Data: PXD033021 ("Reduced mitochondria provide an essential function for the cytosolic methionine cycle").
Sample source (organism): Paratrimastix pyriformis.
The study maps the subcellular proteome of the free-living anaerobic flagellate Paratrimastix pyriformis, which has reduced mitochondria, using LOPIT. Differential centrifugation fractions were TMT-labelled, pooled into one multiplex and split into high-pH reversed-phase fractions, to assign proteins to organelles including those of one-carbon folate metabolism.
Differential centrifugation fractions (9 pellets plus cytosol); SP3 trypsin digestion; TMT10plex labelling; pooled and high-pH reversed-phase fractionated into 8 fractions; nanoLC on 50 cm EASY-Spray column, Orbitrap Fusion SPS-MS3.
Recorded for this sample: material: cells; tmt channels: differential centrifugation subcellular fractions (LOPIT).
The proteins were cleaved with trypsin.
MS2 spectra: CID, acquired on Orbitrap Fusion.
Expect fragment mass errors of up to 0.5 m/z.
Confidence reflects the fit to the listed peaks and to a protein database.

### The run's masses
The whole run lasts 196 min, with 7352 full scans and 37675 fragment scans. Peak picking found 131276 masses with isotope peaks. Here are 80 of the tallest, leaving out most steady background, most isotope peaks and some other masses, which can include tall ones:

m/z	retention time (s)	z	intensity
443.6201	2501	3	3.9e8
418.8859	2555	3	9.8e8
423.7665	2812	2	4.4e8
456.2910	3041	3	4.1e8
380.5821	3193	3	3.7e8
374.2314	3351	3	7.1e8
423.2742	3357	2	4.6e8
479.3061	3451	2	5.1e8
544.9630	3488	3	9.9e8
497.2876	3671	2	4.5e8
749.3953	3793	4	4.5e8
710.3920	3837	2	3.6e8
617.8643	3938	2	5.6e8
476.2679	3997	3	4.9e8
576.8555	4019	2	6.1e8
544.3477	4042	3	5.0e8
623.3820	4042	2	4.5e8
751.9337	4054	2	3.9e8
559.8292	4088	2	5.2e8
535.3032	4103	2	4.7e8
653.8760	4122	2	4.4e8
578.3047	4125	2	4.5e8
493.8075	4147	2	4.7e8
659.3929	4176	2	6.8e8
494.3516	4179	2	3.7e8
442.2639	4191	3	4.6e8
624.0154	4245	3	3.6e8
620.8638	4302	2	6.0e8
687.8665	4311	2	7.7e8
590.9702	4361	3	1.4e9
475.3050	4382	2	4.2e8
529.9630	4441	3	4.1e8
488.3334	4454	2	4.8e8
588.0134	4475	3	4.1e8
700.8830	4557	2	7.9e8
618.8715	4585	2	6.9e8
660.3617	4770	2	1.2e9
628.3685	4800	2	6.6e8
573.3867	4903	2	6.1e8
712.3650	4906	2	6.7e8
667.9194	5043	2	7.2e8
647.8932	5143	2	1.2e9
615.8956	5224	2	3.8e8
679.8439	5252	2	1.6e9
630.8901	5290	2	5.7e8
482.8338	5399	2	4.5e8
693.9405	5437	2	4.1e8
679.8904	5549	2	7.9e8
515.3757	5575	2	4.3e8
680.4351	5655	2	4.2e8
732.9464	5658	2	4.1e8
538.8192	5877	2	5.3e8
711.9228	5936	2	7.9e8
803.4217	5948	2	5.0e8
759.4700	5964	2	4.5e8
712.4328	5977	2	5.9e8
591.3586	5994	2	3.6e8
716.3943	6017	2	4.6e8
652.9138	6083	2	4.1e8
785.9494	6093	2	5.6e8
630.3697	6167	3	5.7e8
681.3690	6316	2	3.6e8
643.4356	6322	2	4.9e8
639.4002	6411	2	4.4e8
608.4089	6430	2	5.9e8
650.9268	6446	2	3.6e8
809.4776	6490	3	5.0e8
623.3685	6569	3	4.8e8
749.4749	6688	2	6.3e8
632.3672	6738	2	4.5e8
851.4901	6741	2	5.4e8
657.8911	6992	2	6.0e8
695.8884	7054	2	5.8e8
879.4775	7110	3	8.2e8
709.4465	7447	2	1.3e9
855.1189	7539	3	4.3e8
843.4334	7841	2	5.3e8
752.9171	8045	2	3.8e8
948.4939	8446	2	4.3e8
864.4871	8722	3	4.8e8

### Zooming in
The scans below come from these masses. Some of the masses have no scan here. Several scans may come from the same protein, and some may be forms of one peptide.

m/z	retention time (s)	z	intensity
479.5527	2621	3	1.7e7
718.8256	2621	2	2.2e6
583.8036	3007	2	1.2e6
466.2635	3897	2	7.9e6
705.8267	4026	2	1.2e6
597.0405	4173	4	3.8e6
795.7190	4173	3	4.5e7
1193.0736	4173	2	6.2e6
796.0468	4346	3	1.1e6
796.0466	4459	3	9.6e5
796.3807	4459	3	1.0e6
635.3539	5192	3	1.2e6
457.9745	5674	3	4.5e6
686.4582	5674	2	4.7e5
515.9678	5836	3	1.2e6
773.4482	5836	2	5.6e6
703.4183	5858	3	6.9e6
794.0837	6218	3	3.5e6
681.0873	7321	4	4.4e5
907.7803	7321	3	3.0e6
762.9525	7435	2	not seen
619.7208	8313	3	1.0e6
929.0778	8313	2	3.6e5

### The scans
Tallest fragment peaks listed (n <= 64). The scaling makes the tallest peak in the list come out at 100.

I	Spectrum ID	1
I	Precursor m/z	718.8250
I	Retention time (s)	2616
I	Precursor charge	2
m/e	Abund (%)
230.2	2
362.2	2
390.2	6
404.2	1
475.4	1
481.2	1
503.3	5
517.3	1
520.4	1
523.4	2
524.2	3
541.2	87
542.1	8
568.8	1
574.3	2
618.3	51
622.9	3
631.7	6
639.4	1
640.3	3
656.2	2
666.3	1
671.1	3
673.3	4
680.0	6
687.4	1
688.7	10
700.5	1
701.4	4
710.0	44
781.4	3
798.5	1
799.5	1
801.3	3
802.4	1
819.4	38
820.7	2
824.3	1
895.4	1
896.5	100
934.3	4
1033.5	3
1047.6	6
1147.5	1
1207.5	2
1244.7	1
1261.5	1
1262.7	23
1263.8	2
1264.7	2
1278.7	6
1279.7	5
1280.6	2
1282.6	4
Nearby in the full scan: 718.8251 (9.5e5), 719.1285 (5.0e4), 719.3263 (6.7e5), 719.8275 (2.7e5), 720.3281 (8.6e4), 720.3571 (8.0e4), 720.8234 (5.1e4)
Candidate: (tmt)-C(cam)LDYDHNDR
Confidence: near certain, 99%
Source protein: PSI domain-containing protein (PAPYR_1971, A0ABQ8USA2)
What each peak is:
mz,ion
404.2,y3
541.2,y4
819.4,y6
934.3,y7
1047.6,y8
390.2,b1
503.3,b2
618.3,b3
781.4,b4
896.5,b5
1033.5,b6
1147.5,b7
574.3,b7++
1262.7,b8
801.3,y6-H2O
710.0,p-H2O++
542.1,y4 13C
1263.8,b8 13C

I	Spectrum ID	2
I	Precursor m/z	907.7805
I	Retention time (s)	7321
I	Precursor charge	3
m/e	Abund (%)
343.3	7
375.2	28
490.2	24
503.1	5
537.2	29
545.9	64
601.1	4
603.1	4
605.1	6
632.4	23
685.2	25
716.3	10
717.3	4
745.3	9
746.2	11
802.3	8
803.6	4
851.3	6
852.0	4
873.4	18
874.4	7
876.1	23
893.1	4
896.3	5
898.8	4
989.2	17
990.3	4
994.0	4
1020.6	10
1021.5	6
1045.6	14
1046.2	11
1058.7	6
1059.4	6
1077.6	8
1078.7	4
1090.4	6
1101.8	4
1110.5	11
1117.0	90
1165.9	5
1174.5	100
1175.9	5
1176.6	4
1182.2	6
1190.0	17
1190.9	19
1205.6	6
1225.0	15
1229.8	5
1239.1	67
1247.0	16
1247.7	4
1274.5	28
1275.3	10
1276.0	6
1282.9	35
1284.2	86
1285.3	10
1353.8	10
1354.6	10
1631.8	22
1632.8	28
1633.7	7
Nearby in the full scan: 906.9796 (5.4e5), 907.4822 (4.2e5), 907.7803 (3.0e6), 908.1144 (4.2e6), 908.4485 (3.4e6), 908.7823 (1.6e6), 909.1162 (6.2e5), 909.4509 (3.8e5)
Candidate: (tmt)-LC(cam)ELGAFGFEYDQK(tmt)DDEAR
Confidence: near certain, 99%
Source protein: Tryptophanase (PAPYR_1484, A0ABQ8UYJ3)
What each peak is:
mz,ion
375.2,y3
490.2,y4
545.9,y7++
1205.6,y8
685.2,y9++
851.3,y12++
989.2,y15++
1045.6,y16++
1110.5,y17++
1190.0,y18++
343.3,b1
632.4,b3
745.3,b4
802.3,b5
873.4,b6
1020.6,b7
1077.6,b8
1353.8,b10
1631.8,b12
1117.0,b15++
1174.5,b16++
1274.5,b18++
1229.8,b17-H2O++
874.4,b6 13C
1021.5,b7 13C
1078.7,b8 13C
1354.6,b10 13C

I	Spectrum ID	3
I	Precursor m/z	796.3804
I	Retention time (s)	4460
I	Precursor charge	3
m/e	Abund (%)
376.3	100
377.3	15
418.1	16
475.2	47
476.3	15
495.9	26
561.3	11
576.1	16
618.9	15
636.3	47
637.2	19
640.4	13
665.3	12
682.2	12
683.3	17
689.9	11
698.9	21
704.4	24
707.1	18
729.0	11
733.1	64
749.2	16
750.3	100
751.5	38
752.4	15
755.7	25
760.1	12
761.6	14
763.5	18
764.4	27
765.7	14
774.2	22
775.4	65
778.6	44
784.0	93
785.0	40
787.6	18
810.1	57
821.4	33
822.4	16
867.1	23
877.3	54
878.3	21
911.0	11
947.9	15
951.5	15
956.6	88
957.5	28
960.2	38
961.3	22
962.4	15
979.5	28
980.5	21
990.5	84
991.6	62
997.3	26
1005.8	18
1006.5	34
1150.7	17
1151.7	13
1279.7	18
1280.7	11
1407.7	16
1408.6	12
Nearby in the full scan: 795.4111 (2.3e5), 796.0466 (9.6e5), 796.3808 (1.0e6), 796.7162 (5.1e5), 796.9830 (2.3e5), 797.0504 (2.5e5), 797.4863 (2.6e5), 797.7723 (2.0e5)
Candidate: (tmt)-ESDSTGAIC(cam)EQGTAN(deam)C(cam)VK(tmt) with an M+1 precursor
Confidence: very likely, 90%
Source protein: PSI domain-containing protein (PAPYR_1971, A0ABQ8USA2)
What each peak is:
mz,ion
376.3,y1
475.2,y2
750.3,y4
821.4,y5
979.5,y7
618.9,y9++
698.9,y10++
561.3,b3
749.2,b5
877.3,b7
990.5,b8
1279.7,b10
640.4,b10++
1407.7,b11
704.4,b11++
733.1,b12++
956.6,b16++
689.9,y10-H2O++
810.1,b14-H2O++
377.3,y1 13C
476.3,y2 13C
751.5,y4 13C
822.4,y5 13C
878.3,b7 13C
980.5,y7 13C
991.6,b8 13C
1280.7,b10 13C
1408.6,b11 13C

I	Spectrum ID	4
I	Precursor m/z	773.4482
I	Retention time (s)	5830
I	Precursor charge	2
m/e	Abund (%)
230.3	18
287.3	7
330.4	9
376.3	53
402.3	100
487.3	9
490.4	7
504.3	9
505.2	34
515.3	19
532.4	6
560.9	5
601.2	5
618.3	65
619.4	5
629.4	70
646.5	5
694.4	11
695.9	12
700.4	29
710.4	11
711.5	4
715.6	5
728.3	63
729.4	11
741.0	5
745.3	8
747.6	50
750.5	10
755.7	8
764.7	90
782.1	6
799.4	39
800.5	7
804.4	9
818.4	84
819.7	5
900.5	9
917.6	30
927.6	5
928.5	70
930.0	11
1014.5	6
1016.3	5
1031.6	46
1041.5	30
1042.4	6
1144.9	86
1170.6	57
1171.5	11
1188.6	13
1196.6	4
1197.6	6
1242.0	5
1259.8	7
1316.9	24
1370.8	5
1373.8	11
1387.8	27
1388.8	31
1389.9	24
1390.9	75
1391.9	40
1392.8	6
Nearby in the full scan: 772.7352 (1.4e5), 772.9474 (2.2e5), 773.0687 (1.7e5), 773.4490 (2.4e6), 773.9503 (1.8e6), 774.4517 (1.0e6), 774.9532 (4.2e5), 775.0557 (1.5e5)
Candidate: (tmt)-GDINVAELEK(tmt)
Confidence: near certain, 99%
Source protein: Tryptophanase (PAPYR_1484, A0ABQ8UYJ3)
What each peak is:
mz,ion
376.3,y1
505.2,y2
618.3,y3
747.6,y4
818.4,y5
917.6,y6
1031.6,y7
1144.9,y8
1259.8,y9
287.3,b1
402.3,b2
515.3,b3
629.4,b4
728.3,b5
799.4,b6
928.5,b7
1041.5,b8
1170.6,b9
1014.5,y7-NH3
710.4,b5-H2O
700.4,a5
487.3,a3 or y2-H2O
900.5,y6-NH3 or a7
764.7,p-H2O++
619.4,y3 13C
729.4,b5 13C
1042.4,b8 13C
1171.5,b9 13C

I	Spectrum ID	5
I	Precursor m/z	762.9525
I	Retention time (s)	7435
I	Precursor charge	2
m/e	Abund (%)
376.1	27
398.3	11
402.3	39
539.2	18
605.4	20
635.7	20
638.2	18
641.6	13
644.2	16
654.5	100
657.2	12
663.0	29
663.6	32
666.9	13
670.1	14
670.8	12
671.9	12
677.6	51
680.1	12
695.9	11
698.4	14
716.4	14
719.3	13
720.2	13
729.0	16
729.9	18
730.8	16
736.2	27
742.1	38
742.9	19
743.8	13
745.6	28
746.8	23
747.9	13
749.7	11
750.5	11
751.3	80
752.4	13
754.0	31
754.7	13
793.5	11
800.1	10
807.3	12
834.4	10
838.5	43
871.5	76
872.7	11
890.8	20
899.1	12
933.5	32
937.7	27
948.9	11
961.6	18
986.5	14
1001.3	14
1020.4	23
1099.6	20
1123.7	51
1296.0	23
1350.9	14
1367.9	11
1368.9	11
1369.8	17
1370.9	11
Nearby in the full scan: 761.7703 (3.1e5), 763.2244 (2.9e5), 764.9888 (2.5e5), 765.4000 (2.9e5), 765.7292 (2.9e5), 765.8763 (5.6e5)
Candidate: (tmt)-PVIDALVADQVR
Confidence: near certain, 99%
Source protein: Ubiquitin carboxyl-terminal hydrolase (PAPYR_1469, A0ABQ8UTS0)
What each peak is:
mz,ion
402.3,y3
871.5,y8
986.5,y9
1099.6,y10
654.5,b4
838.5,b6
937.7,b7
1123.7,b9
1350.9,b11
398.3,a2
754.0,p-H2O++

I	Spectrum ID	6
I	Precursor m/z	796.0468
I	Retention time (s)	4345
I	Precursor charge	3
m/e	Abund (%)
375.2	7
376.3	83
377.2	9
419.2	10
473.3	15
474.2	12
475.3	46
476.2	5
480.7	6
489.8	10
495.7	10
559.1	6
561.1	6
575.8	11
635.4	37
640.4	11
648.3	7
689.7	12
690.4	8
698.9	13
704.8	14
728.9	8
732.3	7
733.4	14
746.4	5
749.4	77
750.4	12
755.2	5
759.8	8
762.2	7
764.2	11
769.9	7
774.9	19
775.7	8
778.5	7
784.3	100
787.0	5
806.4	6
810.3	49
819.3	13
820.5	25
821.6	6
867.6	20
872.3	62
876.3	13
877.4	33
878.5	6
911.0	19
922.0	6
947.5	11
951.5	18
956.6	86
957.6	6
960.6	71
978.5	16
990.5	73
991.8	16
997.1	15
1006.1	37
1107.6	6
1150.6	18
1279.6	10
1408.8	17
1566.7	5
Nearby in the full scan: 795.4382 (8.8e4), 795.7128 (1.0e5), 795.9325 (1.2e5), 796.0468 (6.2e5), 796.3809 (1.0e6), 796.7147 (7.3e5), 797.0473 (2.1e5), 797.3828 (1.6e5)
Candidate: (tmt)-ESDSTGAIC(cam)EQ(deam)GTANC(cam)VK(tmt)
Confidence: near certain, 99%
Source protein: PSI domain-containing protein (PAPYR_1971, A0ABQ8USA2)
What each peak is:
mz,ion
376.3,y1
475.3,y2
635.4,y3
820.5,y5
978.5,y7
489.8,y7++
1107.6,y8
698.9,y10++
648.3,b4
806.4,b6
877.4,b7
990.5,b8
1150.6,b9
575.8,b9++
1279.6,b10
640.4,b10++
704.8,b11++
733.4,b12++
1566.7,b13
784.3,b13++
876.3,b15++
956.6,b16++
1006.1,b17++
746.4,y11-H2O++
774.9,b13-H2O++
810.3,b14-H2O++
867.6,b15-H2O++
947.5,b16-H2O++
997.1,b17-H2O++
778.5,a6
749.4,b5 or y4
819.3,b14++ or y13++
377.2,y1 13C
476.2,y2 13C
821.6,y5 13C
878.5,b7 13C

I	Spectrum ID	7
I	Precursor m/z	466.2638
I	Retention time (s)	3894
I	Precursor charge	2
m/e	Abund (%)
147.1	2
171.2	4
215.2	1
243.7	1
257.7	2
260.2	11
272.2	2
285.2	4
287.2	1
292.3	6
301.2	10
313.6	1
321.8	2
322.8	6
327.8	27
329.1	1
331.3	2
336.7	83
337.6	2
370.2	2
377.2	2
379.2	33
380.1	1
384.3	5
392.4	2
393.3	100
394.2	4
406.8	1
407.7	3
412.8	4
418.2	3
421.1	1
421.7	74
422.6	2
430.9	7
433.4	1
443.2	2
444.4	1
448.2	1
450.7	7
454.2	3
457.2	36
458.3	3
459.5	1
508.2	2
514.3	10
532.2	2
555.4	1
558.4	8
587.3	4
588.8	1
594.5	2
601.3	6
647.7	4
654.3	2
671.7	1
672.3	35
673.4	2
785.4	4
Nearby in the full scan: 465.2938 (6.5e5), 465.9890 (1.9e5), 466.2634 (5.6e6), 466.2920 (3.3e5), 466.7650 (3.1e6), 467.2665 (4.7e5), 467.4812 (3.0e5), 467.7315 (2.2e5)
Candidate: (tmt)-FHSALGA
Confidence: very likely, 90%
Source protein: PSI domain-containing protein (PAPYR_1971, A0ABQ8USA2)
What each peak is:
mz,ion
260.2,y3
418.2,y5
514.3,b2
601.3,b3
672.3,b4
336.7,b4++
785.4,b5
393.3,b5++
421.7,b6++
654.3,b4-H2O
327.8,b4-H2O++
457.2,p-H2O++
673.4,b4 13C

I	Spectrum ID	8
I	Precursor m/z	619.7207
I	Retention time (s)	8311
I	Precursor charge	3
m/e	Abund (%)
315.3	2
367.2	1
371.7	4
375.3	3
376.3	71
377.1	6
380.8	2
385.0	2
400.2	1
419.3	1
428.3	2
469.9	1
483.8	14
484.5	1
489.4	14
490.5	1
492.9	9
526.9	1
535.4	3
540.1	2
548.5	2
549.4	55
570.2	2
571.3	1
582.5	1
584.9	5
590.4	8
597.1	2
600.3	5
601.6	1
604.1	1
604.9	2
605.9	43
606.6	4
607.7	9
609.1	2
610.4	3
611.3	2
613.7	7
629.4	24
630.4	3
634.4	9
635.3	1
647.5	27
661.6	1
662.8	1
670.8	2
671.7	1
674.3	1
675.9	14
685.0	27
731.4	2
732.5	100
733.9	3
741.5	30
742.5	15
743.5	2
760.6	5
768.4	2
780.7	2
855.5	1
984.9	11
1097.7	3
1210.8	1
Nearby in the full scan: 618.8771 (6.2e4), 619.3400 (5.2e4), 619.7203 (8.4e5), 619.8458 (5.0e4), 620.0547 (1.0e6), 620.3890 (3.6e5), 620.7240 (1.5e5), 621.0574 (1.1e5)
Candidate: (tmt)-AVSLPASEILGTLK(tmt)
Confidence: near certain, 99%
Source protein: Ribosome biogenesis protein NSA2 (PAPYR_5619, A0ABQ8UME6)
What each peak is:
mz,ion
376.3,y1
489.4,y2
590.4,y3
647.5,y4
760.6,y5
629.4,y10++
428.3,b7++
1097.7,b9
549.4,b9++
1210.8,b10
605.9,b10++
634.4,b11++
685.0,b12++
741.5,b13++
483.8,b8-H2O++
675.9,b12-H2O++
732.5,b13-H2O++
492.9,b8++ or y7-H2O++
377.1,y1 13C
490.5,y2 13C

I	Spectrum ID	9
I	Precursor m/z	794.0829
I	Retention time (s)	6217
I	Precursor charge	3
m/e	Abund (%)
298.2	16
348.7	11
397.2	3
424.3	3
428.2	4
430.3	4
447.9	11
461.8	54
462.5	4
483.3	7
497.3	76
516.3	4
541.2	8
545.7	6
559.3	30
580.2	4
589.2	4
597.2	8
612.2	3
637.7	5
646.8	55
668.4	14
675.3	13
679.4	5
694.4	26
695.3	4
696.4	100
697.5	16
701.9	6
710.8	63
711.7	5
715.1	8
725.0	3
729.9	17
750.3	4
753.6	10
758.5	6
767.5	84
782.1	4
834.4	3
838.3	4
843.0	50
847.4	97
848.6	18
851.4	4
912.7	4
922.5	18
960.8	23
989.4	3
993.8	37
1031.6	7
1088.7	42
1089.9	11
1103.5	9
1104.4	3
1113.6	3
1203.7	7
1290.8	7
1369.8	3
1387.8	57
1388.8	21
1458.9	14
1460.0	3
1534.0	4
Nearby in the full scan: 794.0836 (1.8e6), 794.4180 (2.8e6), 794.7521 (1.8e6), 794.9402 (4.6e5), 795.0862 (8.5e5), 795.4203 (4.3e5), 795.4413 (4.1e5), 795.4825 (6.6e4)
Candidate: (tmt)-TVEHPEAPSDGALPAYLLDR
Confidence: near certain, 99%
Source protein: Ribosome biogenesis protein NSA2 (PAPYR_5619, A0ABQ8UME6)
What each peak is:
mz,ion
679.4,y5
847.4,y7
424.3,y7++
960.8,y8
1031.6,y9
1088.7,y10
1203.7,y11
1290.8,y12
1387.8,y13
694.4,y13++
1458.9,y14
729.9,y14++
843.0,y16++
430.3,b2
559.3,b3
696.4,b4
348.7,b4++
397.2,b5++
922.5,b6
461.8,b6++
993.8,b7
497.3,b7++
646.8,b10++
675.3,b11++
710.8,b12++
1534.0,b13
767.5,b13++
851.4,b15++
989.4,b17++
1103.5,b19++
1369.8,y13-H2O
701.9,b12-H2O++
758.5,b13-H2O++
668.4,a4
697.5,b4 13C
848.6,y7 13C
1089.9,y10 13C
1388.8,y13 13C
1460.0,y14 13C

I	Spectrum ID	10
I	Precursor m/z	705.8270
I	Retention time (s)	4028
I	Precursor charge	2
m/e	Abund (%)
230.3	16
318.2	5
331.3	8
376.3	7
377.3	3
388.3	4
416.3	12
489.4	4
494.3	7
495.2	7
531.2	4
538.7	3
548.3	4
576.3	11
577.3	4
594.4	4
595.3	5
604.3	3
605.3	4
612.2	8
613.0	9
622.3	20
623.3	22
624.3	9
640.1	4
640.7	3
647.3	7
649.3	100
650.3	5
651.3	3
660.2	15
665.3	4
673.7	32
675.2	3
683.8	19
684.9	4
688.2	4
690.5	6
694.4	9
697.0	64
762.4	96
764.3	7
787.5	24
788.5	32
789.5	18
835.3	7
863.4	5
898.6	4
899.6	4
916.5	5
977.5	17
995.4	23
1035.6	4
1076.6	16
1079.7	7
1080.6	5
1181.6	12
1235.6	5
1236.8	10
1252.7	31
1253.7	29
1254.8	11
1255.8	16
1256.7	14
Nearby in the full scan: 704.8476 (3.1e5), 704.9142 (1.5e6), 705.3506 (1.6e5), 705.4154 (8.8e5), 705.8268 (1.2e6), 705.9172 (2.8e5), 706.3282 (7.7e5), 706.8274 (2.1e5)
Candidate: (tmt)-WC(cam)ADTNVC(cam)R
Confidence: near certain, 99%
Source protein: PSI domain-containing protein (PAPYR_1971, A0ABQ8USA2)
What each peak is:
mz,ion
649.3,y5
764.3,y6
835.3,y7
995.4,y8
416.3,b1
576.3,b2
647.3,b3
762.4,b4
863.4,b5
977.5,b6
1076.6,b7
318.2,y2-NH3
531.2,y4-NH3
388.3,a1
697.0,p-H2O++
577.3,b2 13C
650.3,y5 13C

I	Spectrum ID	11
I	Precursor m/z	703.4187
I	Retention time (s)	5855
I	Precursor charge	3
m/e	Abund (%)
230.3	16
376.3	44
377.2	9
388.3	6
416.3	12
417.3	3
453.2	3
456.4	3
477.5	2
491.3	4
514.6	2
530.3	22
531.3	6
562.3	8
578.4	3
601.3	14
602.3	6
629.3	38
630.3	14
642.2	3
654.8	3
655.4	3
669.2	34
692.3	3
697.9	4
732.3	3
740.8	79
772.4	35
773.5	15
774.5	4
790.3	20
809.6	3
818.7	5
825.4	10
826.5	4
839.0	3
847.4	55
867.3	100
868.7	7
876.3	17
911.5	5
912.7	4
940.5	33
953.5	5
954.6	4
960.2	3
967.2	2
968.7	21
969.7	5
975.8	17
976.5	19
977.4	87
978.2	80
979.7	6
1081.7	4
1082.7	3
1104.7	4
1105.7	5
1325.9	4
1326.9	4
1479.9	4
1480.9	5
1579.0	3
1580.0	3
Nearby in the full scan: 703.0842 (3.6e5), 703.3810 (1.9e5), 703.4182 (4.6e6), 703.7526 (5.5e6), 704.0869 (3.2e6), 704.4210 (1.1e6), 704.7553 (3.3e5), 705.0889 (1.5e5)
Candidate: (tmt)-WNVPVQQVRPIADK(tmt)
Confidence: near certain, 99%
Source protein: Ribosome biogenesis protein NSA2 (PAPYR_5619, A0ABQ8UME6)
What each peak is:
mz,ion
376.3,y1
491.3,y2
562.3,y3
772.4,y5
514.6,y7++
578.4,y8++
642.2,y9++
1479.9,y11
740.8,y11++
1579.0,y12
790.3,y12++
847.4,y13++
416.3,b1
530.3,b2
629.3,b3
825.4,b5
953.5,b6
1081.7,b7
669.2,b9++
809.6,b12++
867.3,b13++
911.5,y6-NH3
388.3,a1
601.3,a3
377.2,y1 13C
417.3,b1 13C
531.3,b2 13C
630.3,b3 13C
773.5,y5 13C
826.5,b5 13C
1082.7,b7 13C
1580.0,y12 13C

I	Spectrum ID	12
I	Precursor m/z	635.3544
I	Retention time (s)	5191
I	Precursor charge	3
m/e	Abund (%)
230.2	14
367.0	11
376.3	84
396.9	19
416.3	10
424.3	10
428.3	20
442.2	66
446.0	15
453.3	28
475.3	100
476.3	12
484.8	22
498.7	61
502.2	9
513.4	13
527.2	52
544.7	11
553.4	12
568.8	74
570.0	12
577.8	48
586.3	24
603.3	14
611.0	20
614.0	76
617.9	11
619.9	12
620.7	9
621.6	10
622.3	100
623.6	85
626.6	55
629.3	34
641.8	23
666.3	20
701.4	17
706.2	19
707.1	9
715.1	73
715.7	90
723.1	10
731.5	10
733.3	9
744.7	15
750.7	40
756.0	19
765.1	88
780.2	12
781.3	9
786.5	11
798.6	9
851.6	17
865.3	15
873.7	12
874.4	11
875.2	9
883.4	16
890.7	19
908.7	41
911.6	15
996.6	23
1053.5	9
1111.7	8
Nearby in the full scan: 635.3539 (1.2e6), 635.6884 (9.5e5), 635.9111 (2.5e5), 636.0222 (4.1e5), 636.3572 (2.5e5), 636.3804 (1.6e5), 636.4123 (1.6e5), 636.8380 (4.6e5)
Candidate: (tmt)-GHELGC(cam)IGTQFVK(tmt)
Confidence: near certain, 99%
Source protein: Integral membrane protein (PAPYR_6334, A0ABQ8UFL1)
What each peak is:
mz,ion
376.3,y1
475.3,y2
622.3,y3
750.7,y4
851.6,y5
908.7,y6
619.9,y9++
424.3,b2
553.4,b3
666.3,b4
883.4,b6
442.2,b6++
996.6,b7
498.7,b7++
1053.5,b8
527.2,b8++
577.8,b9++
641.8,b10++
715.7,b11++
765.1,b12++
568.8,b9-H2O++
756.0,b12-H2O++
629.3,p-H2O+++
476.3,y2 13C

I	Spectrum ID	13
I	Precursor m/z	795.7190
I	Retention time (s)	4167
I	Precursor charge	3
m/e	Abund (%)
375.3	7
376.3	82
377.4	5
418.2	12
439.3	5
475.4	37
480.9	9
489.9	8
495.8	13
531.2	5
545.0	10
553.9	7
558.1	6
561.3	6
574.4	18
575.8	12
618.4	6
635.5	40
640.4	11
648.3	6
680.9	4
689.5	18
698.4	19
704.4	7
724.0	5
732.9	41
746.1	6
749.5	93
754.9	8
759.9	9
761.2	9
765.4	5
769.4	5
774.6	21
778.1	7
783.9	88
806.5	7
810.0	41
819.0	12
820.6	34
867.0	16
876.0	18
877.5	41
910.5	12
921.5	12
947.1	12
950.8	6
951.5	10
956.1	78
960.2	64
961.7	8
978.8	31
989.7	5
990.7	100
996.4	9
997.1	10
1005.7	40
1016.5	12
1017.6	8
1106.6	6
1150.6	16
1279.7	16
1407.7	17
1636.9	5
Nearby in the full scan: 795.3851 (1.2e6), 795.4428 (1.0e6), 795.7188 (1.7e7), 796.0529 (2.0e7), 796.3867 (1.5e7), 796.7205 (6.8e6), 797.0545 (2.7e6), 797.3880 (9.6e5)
Compared with scan 6, the neutral mass is about 0.98 Da lighter. Recurring here: that scan's b16++, b17++, y1, y2, y3, y5, y7 and y7++.
Candidate: (tmt)-ESDSTGAIC(cam)EQGTANC(cam)VK(tmt)
Confidence: near certain, 99%
Source protein: PSI domain-containing protein (PAPYR_1971, A0ABQ8USA2)
What each peak is:
mz,ion
376.3,y1
475.4,y2
635.5,y3
749.5,y4
820.6,y5
921.5,y6
978.8,y7
489.9,y7++
1106.6,y8
553.9,y8++
698.4,y10++
754.9,y11++
561.3,b3
648.3,b4
806.5,b6
877.5,b7
439.3,b7++
990.7,b8
1150.6,b9
575.8,b9++
1279.7,b10
640.4,b10++
1407.7,b11
704.4,b11++
732.9,b12++
876.0,b15++
956.1,b16++
1005.7,b17++
689.5,y10-H2O++
746.1,y11-H2O++
724.0,b12-H2O++
774.6,b13-H2O++
867.0,b15-H2O++
947.1,b16-H2O++
810.0,b14-H2O++ or y13-H2O++
819.0,y13++ or b14++
377.4,y1 13C

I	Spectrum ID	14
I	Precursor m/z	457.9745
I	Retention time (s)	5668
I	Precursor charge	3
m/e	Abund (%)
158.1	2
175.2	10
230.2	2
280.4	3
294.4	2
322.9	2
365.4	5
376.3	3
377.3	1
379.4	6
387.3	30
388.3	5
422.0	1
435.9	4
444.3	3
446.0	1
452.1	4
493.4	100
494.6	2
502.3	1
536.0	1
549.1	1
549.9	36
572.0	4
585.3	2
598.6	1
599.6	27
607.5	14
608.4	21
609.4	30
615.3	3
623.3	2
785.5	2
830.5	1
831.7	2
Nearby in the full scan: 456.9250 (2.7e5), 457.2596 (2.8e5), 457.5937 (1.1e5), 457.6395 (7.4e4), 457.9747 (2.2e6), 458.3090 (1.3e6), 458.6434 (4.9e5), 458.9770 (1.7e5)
Candidate: (tmt)-K(tmt)GILDLVR
Confidence: very likely, 90%
Alternatives: (tmt)-K(tmt)AVLDIVR [long shot, 10%]
Source protein: Tryptophanase (PAPYR_1484, A0ABQ8UYJ3)
What each peak is, taking the likeliest candidate:
mz,ion
175.2,y1
387.3,y3
502.3,y4
615.3,y5
785.5,y7
294.4,b1++
322.9,b2++
379.4,b3++
435.9,b4++
493.4,b5++
549.9,b6++
599.6,b7++
452.1,p-H2O+++
388.3,y3 13C

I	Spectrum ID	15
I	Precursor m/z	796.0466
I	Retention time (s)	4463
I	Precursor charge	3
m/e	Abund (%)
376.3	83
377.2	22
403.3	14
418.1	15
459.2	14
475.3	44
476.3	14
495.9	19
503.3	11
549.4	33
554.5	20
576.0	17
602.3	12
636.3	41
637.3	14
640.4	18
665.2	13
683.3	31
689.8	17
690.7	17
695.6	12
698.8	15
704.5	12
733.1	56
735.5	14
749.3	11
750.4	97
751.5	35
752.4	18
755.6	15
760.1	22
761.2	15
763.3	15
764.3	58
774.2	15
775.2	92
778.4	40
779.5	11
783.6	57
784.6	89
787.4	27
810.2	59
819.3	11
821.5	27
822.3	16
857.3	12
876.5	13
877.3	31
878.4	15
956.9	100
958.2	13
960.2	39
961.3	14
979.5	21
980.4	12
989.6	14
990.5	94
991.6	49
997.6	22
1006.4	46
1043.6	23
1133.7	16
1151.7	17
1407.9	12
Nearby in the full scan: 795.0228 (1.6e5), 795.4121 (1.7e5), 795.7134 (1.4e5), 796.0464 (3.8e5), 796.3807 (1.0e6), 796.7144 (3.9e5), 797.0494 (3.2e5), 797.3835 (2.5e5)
Same precursor as scan 6, but 2 min later. A modification may sit on another residue here, which would move the fragments between the two sites. Recurring here: that scan's b10++, b11++, b12++, b15++, b17++, y1, y2 and y10++.
Candidate: (tmt)-ESDSTGAIC(cam)EQGTAN(deam)C(cam)VK(tmt)
Confidence: very likely, 95%
Source protein: PSI domain-containing protein (PAPYR_1971, A0ABQ8USA2)
What each peak is:
mz,ion
376.3,y1
475.3,y2
750.4,y4
821.5,y5
979.5,y7
554.5,y8++
698.8,y10++
755.6,y11++
749.3,b5
877.3,b7
990.5,b8
495.9,b8++
576.0,b9++
640.4,b10++
704.5,b11++
733.1,b12++
783.6,b13++
876.5,b15++
1006.4,b17++
689.8,y10-H2O++
778.4,a6
819.3,y13++ or b14++
377.2,y1 13C
476.3,y2 13C
751.5,y4 13C
822.3,y5 13C
878.4,b7 13C
980.4,y7 13C
991.6,b8 13C

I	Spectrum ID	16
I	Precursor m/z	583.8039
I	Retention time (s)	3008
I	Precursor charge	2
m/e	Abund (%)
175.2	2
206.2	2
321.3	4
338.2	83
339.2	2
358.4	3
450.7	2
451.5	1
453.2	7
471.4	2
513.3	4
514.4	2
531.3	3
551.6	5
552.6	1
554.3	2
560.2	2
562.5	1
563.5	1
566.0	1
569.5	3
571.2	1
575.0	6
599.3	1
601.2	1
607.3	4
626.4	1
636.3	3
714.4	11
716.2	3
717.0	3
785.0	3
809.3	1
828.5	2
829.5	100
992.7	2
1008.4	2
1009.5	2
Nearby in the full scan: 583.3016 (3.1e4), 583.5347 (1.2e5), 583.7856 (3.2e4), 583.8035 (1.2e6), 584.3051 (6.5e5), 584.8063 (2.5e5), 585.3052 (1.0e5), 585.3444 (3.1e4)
Candidate: (tmt)-QIQDDYR
Confidence: near certain, 99%
Source protein: Integral membrane protein (PAPYR_6334, A0ABQ8UFL1)
What each peak is:
mz,ion
175.2,y1
338.2,y2
453.2,y3
358.4,b1
471.4,b2
714.4,b4
829.5,b5
992.7,b6
321.3,y2-NH3
575.0,p-H2O++

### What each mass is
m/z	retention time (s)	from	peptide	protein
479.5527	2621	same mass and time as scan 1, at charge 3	(tmt)-C(cam)LDYDHNDR	PSI domain-containing protein (A0ABQ8USA2)
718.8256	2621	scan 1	(tmt)-C(cam)LDYDHNDR	PSI domain-containing protein (A0ABQ8USA2)
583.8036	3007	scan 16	(tmt)-QIQDDYR	Integral membrane protein (A0ABQ8UFL1)
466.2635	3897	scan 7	(tmt)-FHSALGA	PSI domain-containing protein (A0ABQ8USA2)
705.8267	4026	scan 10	(tmt)-WC(cam)ADTNVC(cam)R	PSI domain-containing protein (A0ABQ8USA2)
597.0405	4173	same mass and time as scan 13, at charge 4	(tmt)-ESDSTGAIC(cam)EQGTANC(cam)VK(tmt)	PSI domain-containing protein (A0ABQ8USA2)
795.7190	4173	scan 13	(tmt)-ESDSTGAIC(cam)EQGTANC(cam)VK(tmt)	PSI domain-containing protein (A0ABQ8USA2)
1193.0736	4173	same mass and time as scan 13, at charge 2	(tmt)-ESDSTGAIC(cam)EQGTANC(cam)VK(tmt)	PSI domain-containing protein (A0ABQ8USA2)
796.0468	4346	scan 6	(tmt)-ESDSTGAIC(cam)EQ(deam)GTANC(cam)VK(tmt)	PSI domain-containing protein (A0ABQ8USA2)
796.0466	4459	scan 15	(tmt)-ESDSTGAIC(cam)EQGTAN(deam)C(cam)VK(tmt)	PSI domain-containing protein (A0ABQ8USA2)
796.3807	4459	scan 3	(tmt)-ESDSTGAIC(cam)EQGTAN(deam)C(cam)VK(tmt) with an M+1 precursor	PSI domain-containing protein (A0ABQ8USA2)
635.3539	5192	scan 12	(tmt)-GHELGC(cam)IGTQFVK(tmt)	Integral membrane protein (A0ABQ8UFL1)
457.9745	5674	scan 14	(tmt)-K(tmt)GILDLVR	Tryptophanase (A0ABQ8UYJ3)
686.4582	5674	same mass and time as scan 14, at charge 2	(tmt)-K(tmt)GILDLVR	Tryptophanase (A0ABQ8UYJ3)
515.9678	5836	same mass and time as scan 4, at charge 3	(tmt)-GDINVAELEK(tmt)	Tryptophanase (A0ABQ8UYJ3)
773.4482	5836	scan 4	(tmt)-GDINVAELEK(tmt)	Tryptophanase (A0ABQ8UYJ3)
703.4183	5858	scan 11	(tmt)-WNVPVQQVRPIADK(tmt)	Ribosome biogenesis protein NSA2 (A0ABQ8UME6)
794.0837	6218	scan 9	(tmt)-TVEHPEAPSDGALPAYLLDR	Ribosome biogenesis protein NSA2 (A0ABQ8UME6)
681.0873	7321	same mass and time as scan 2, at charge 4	(tmt)-LC(cam)ELGAFGFEYDQK(tmt)DDEAR	Tryptophanase (A0ABQ8UYJ3)
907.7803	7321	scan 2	(tmt)-LC(cam)ELGAFGFEYDQK(tmt)DDEAR	Tryptophanase (A0ABQ8UYJ3)
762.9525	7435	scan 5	(tmt)-PVIDALVADQVR	Ubiquitin carboxyl-terminal hydrolase (A0ABQ8UTS0)
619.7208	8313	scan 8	(tmt)-AVSLPASEILGTLK(tmt)	Ribosome biogenesis protein NSA2 (A0ABQ8UME6)
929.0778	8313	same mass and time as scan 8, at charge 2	(tmt)-AVSLPASEILGTLK(tmt)	Ribosome biogenesis protein NSA2 (A0ABQ8UME6)

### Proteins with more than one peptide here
- Scans 1, 3, 6, 7, 10, 13 and 15: 4 peptides of PSI domain-containing protein (PAPYR_1971, A0ABQ8USA2). These scans cover residues 79-105, 146-154 and 391-397 of its 397 residues.
- Scans 2, 4 and 14: 3 peptides of Tryptophanase (PAPYR_1484, A0ABQ8UYJ3). These scans cover residues 225-234 and 461-487 of its 558 residues.
- Scans 8, 9 and 11: 3 peptides of Ribosome biogenesis protein NSA2 (PAPYR_5619, A0ABQ8UME6). These scans cover residues 16-29, 1749-1768 and 1792-1805 of its 2323 residues.
- Scans 12 and 16: 2 peptides of Integral membrane protein (PAPYR_6334, A0ABQ8UFL1). These scans cover residues 61-67 and 74-86 of its 223 residues.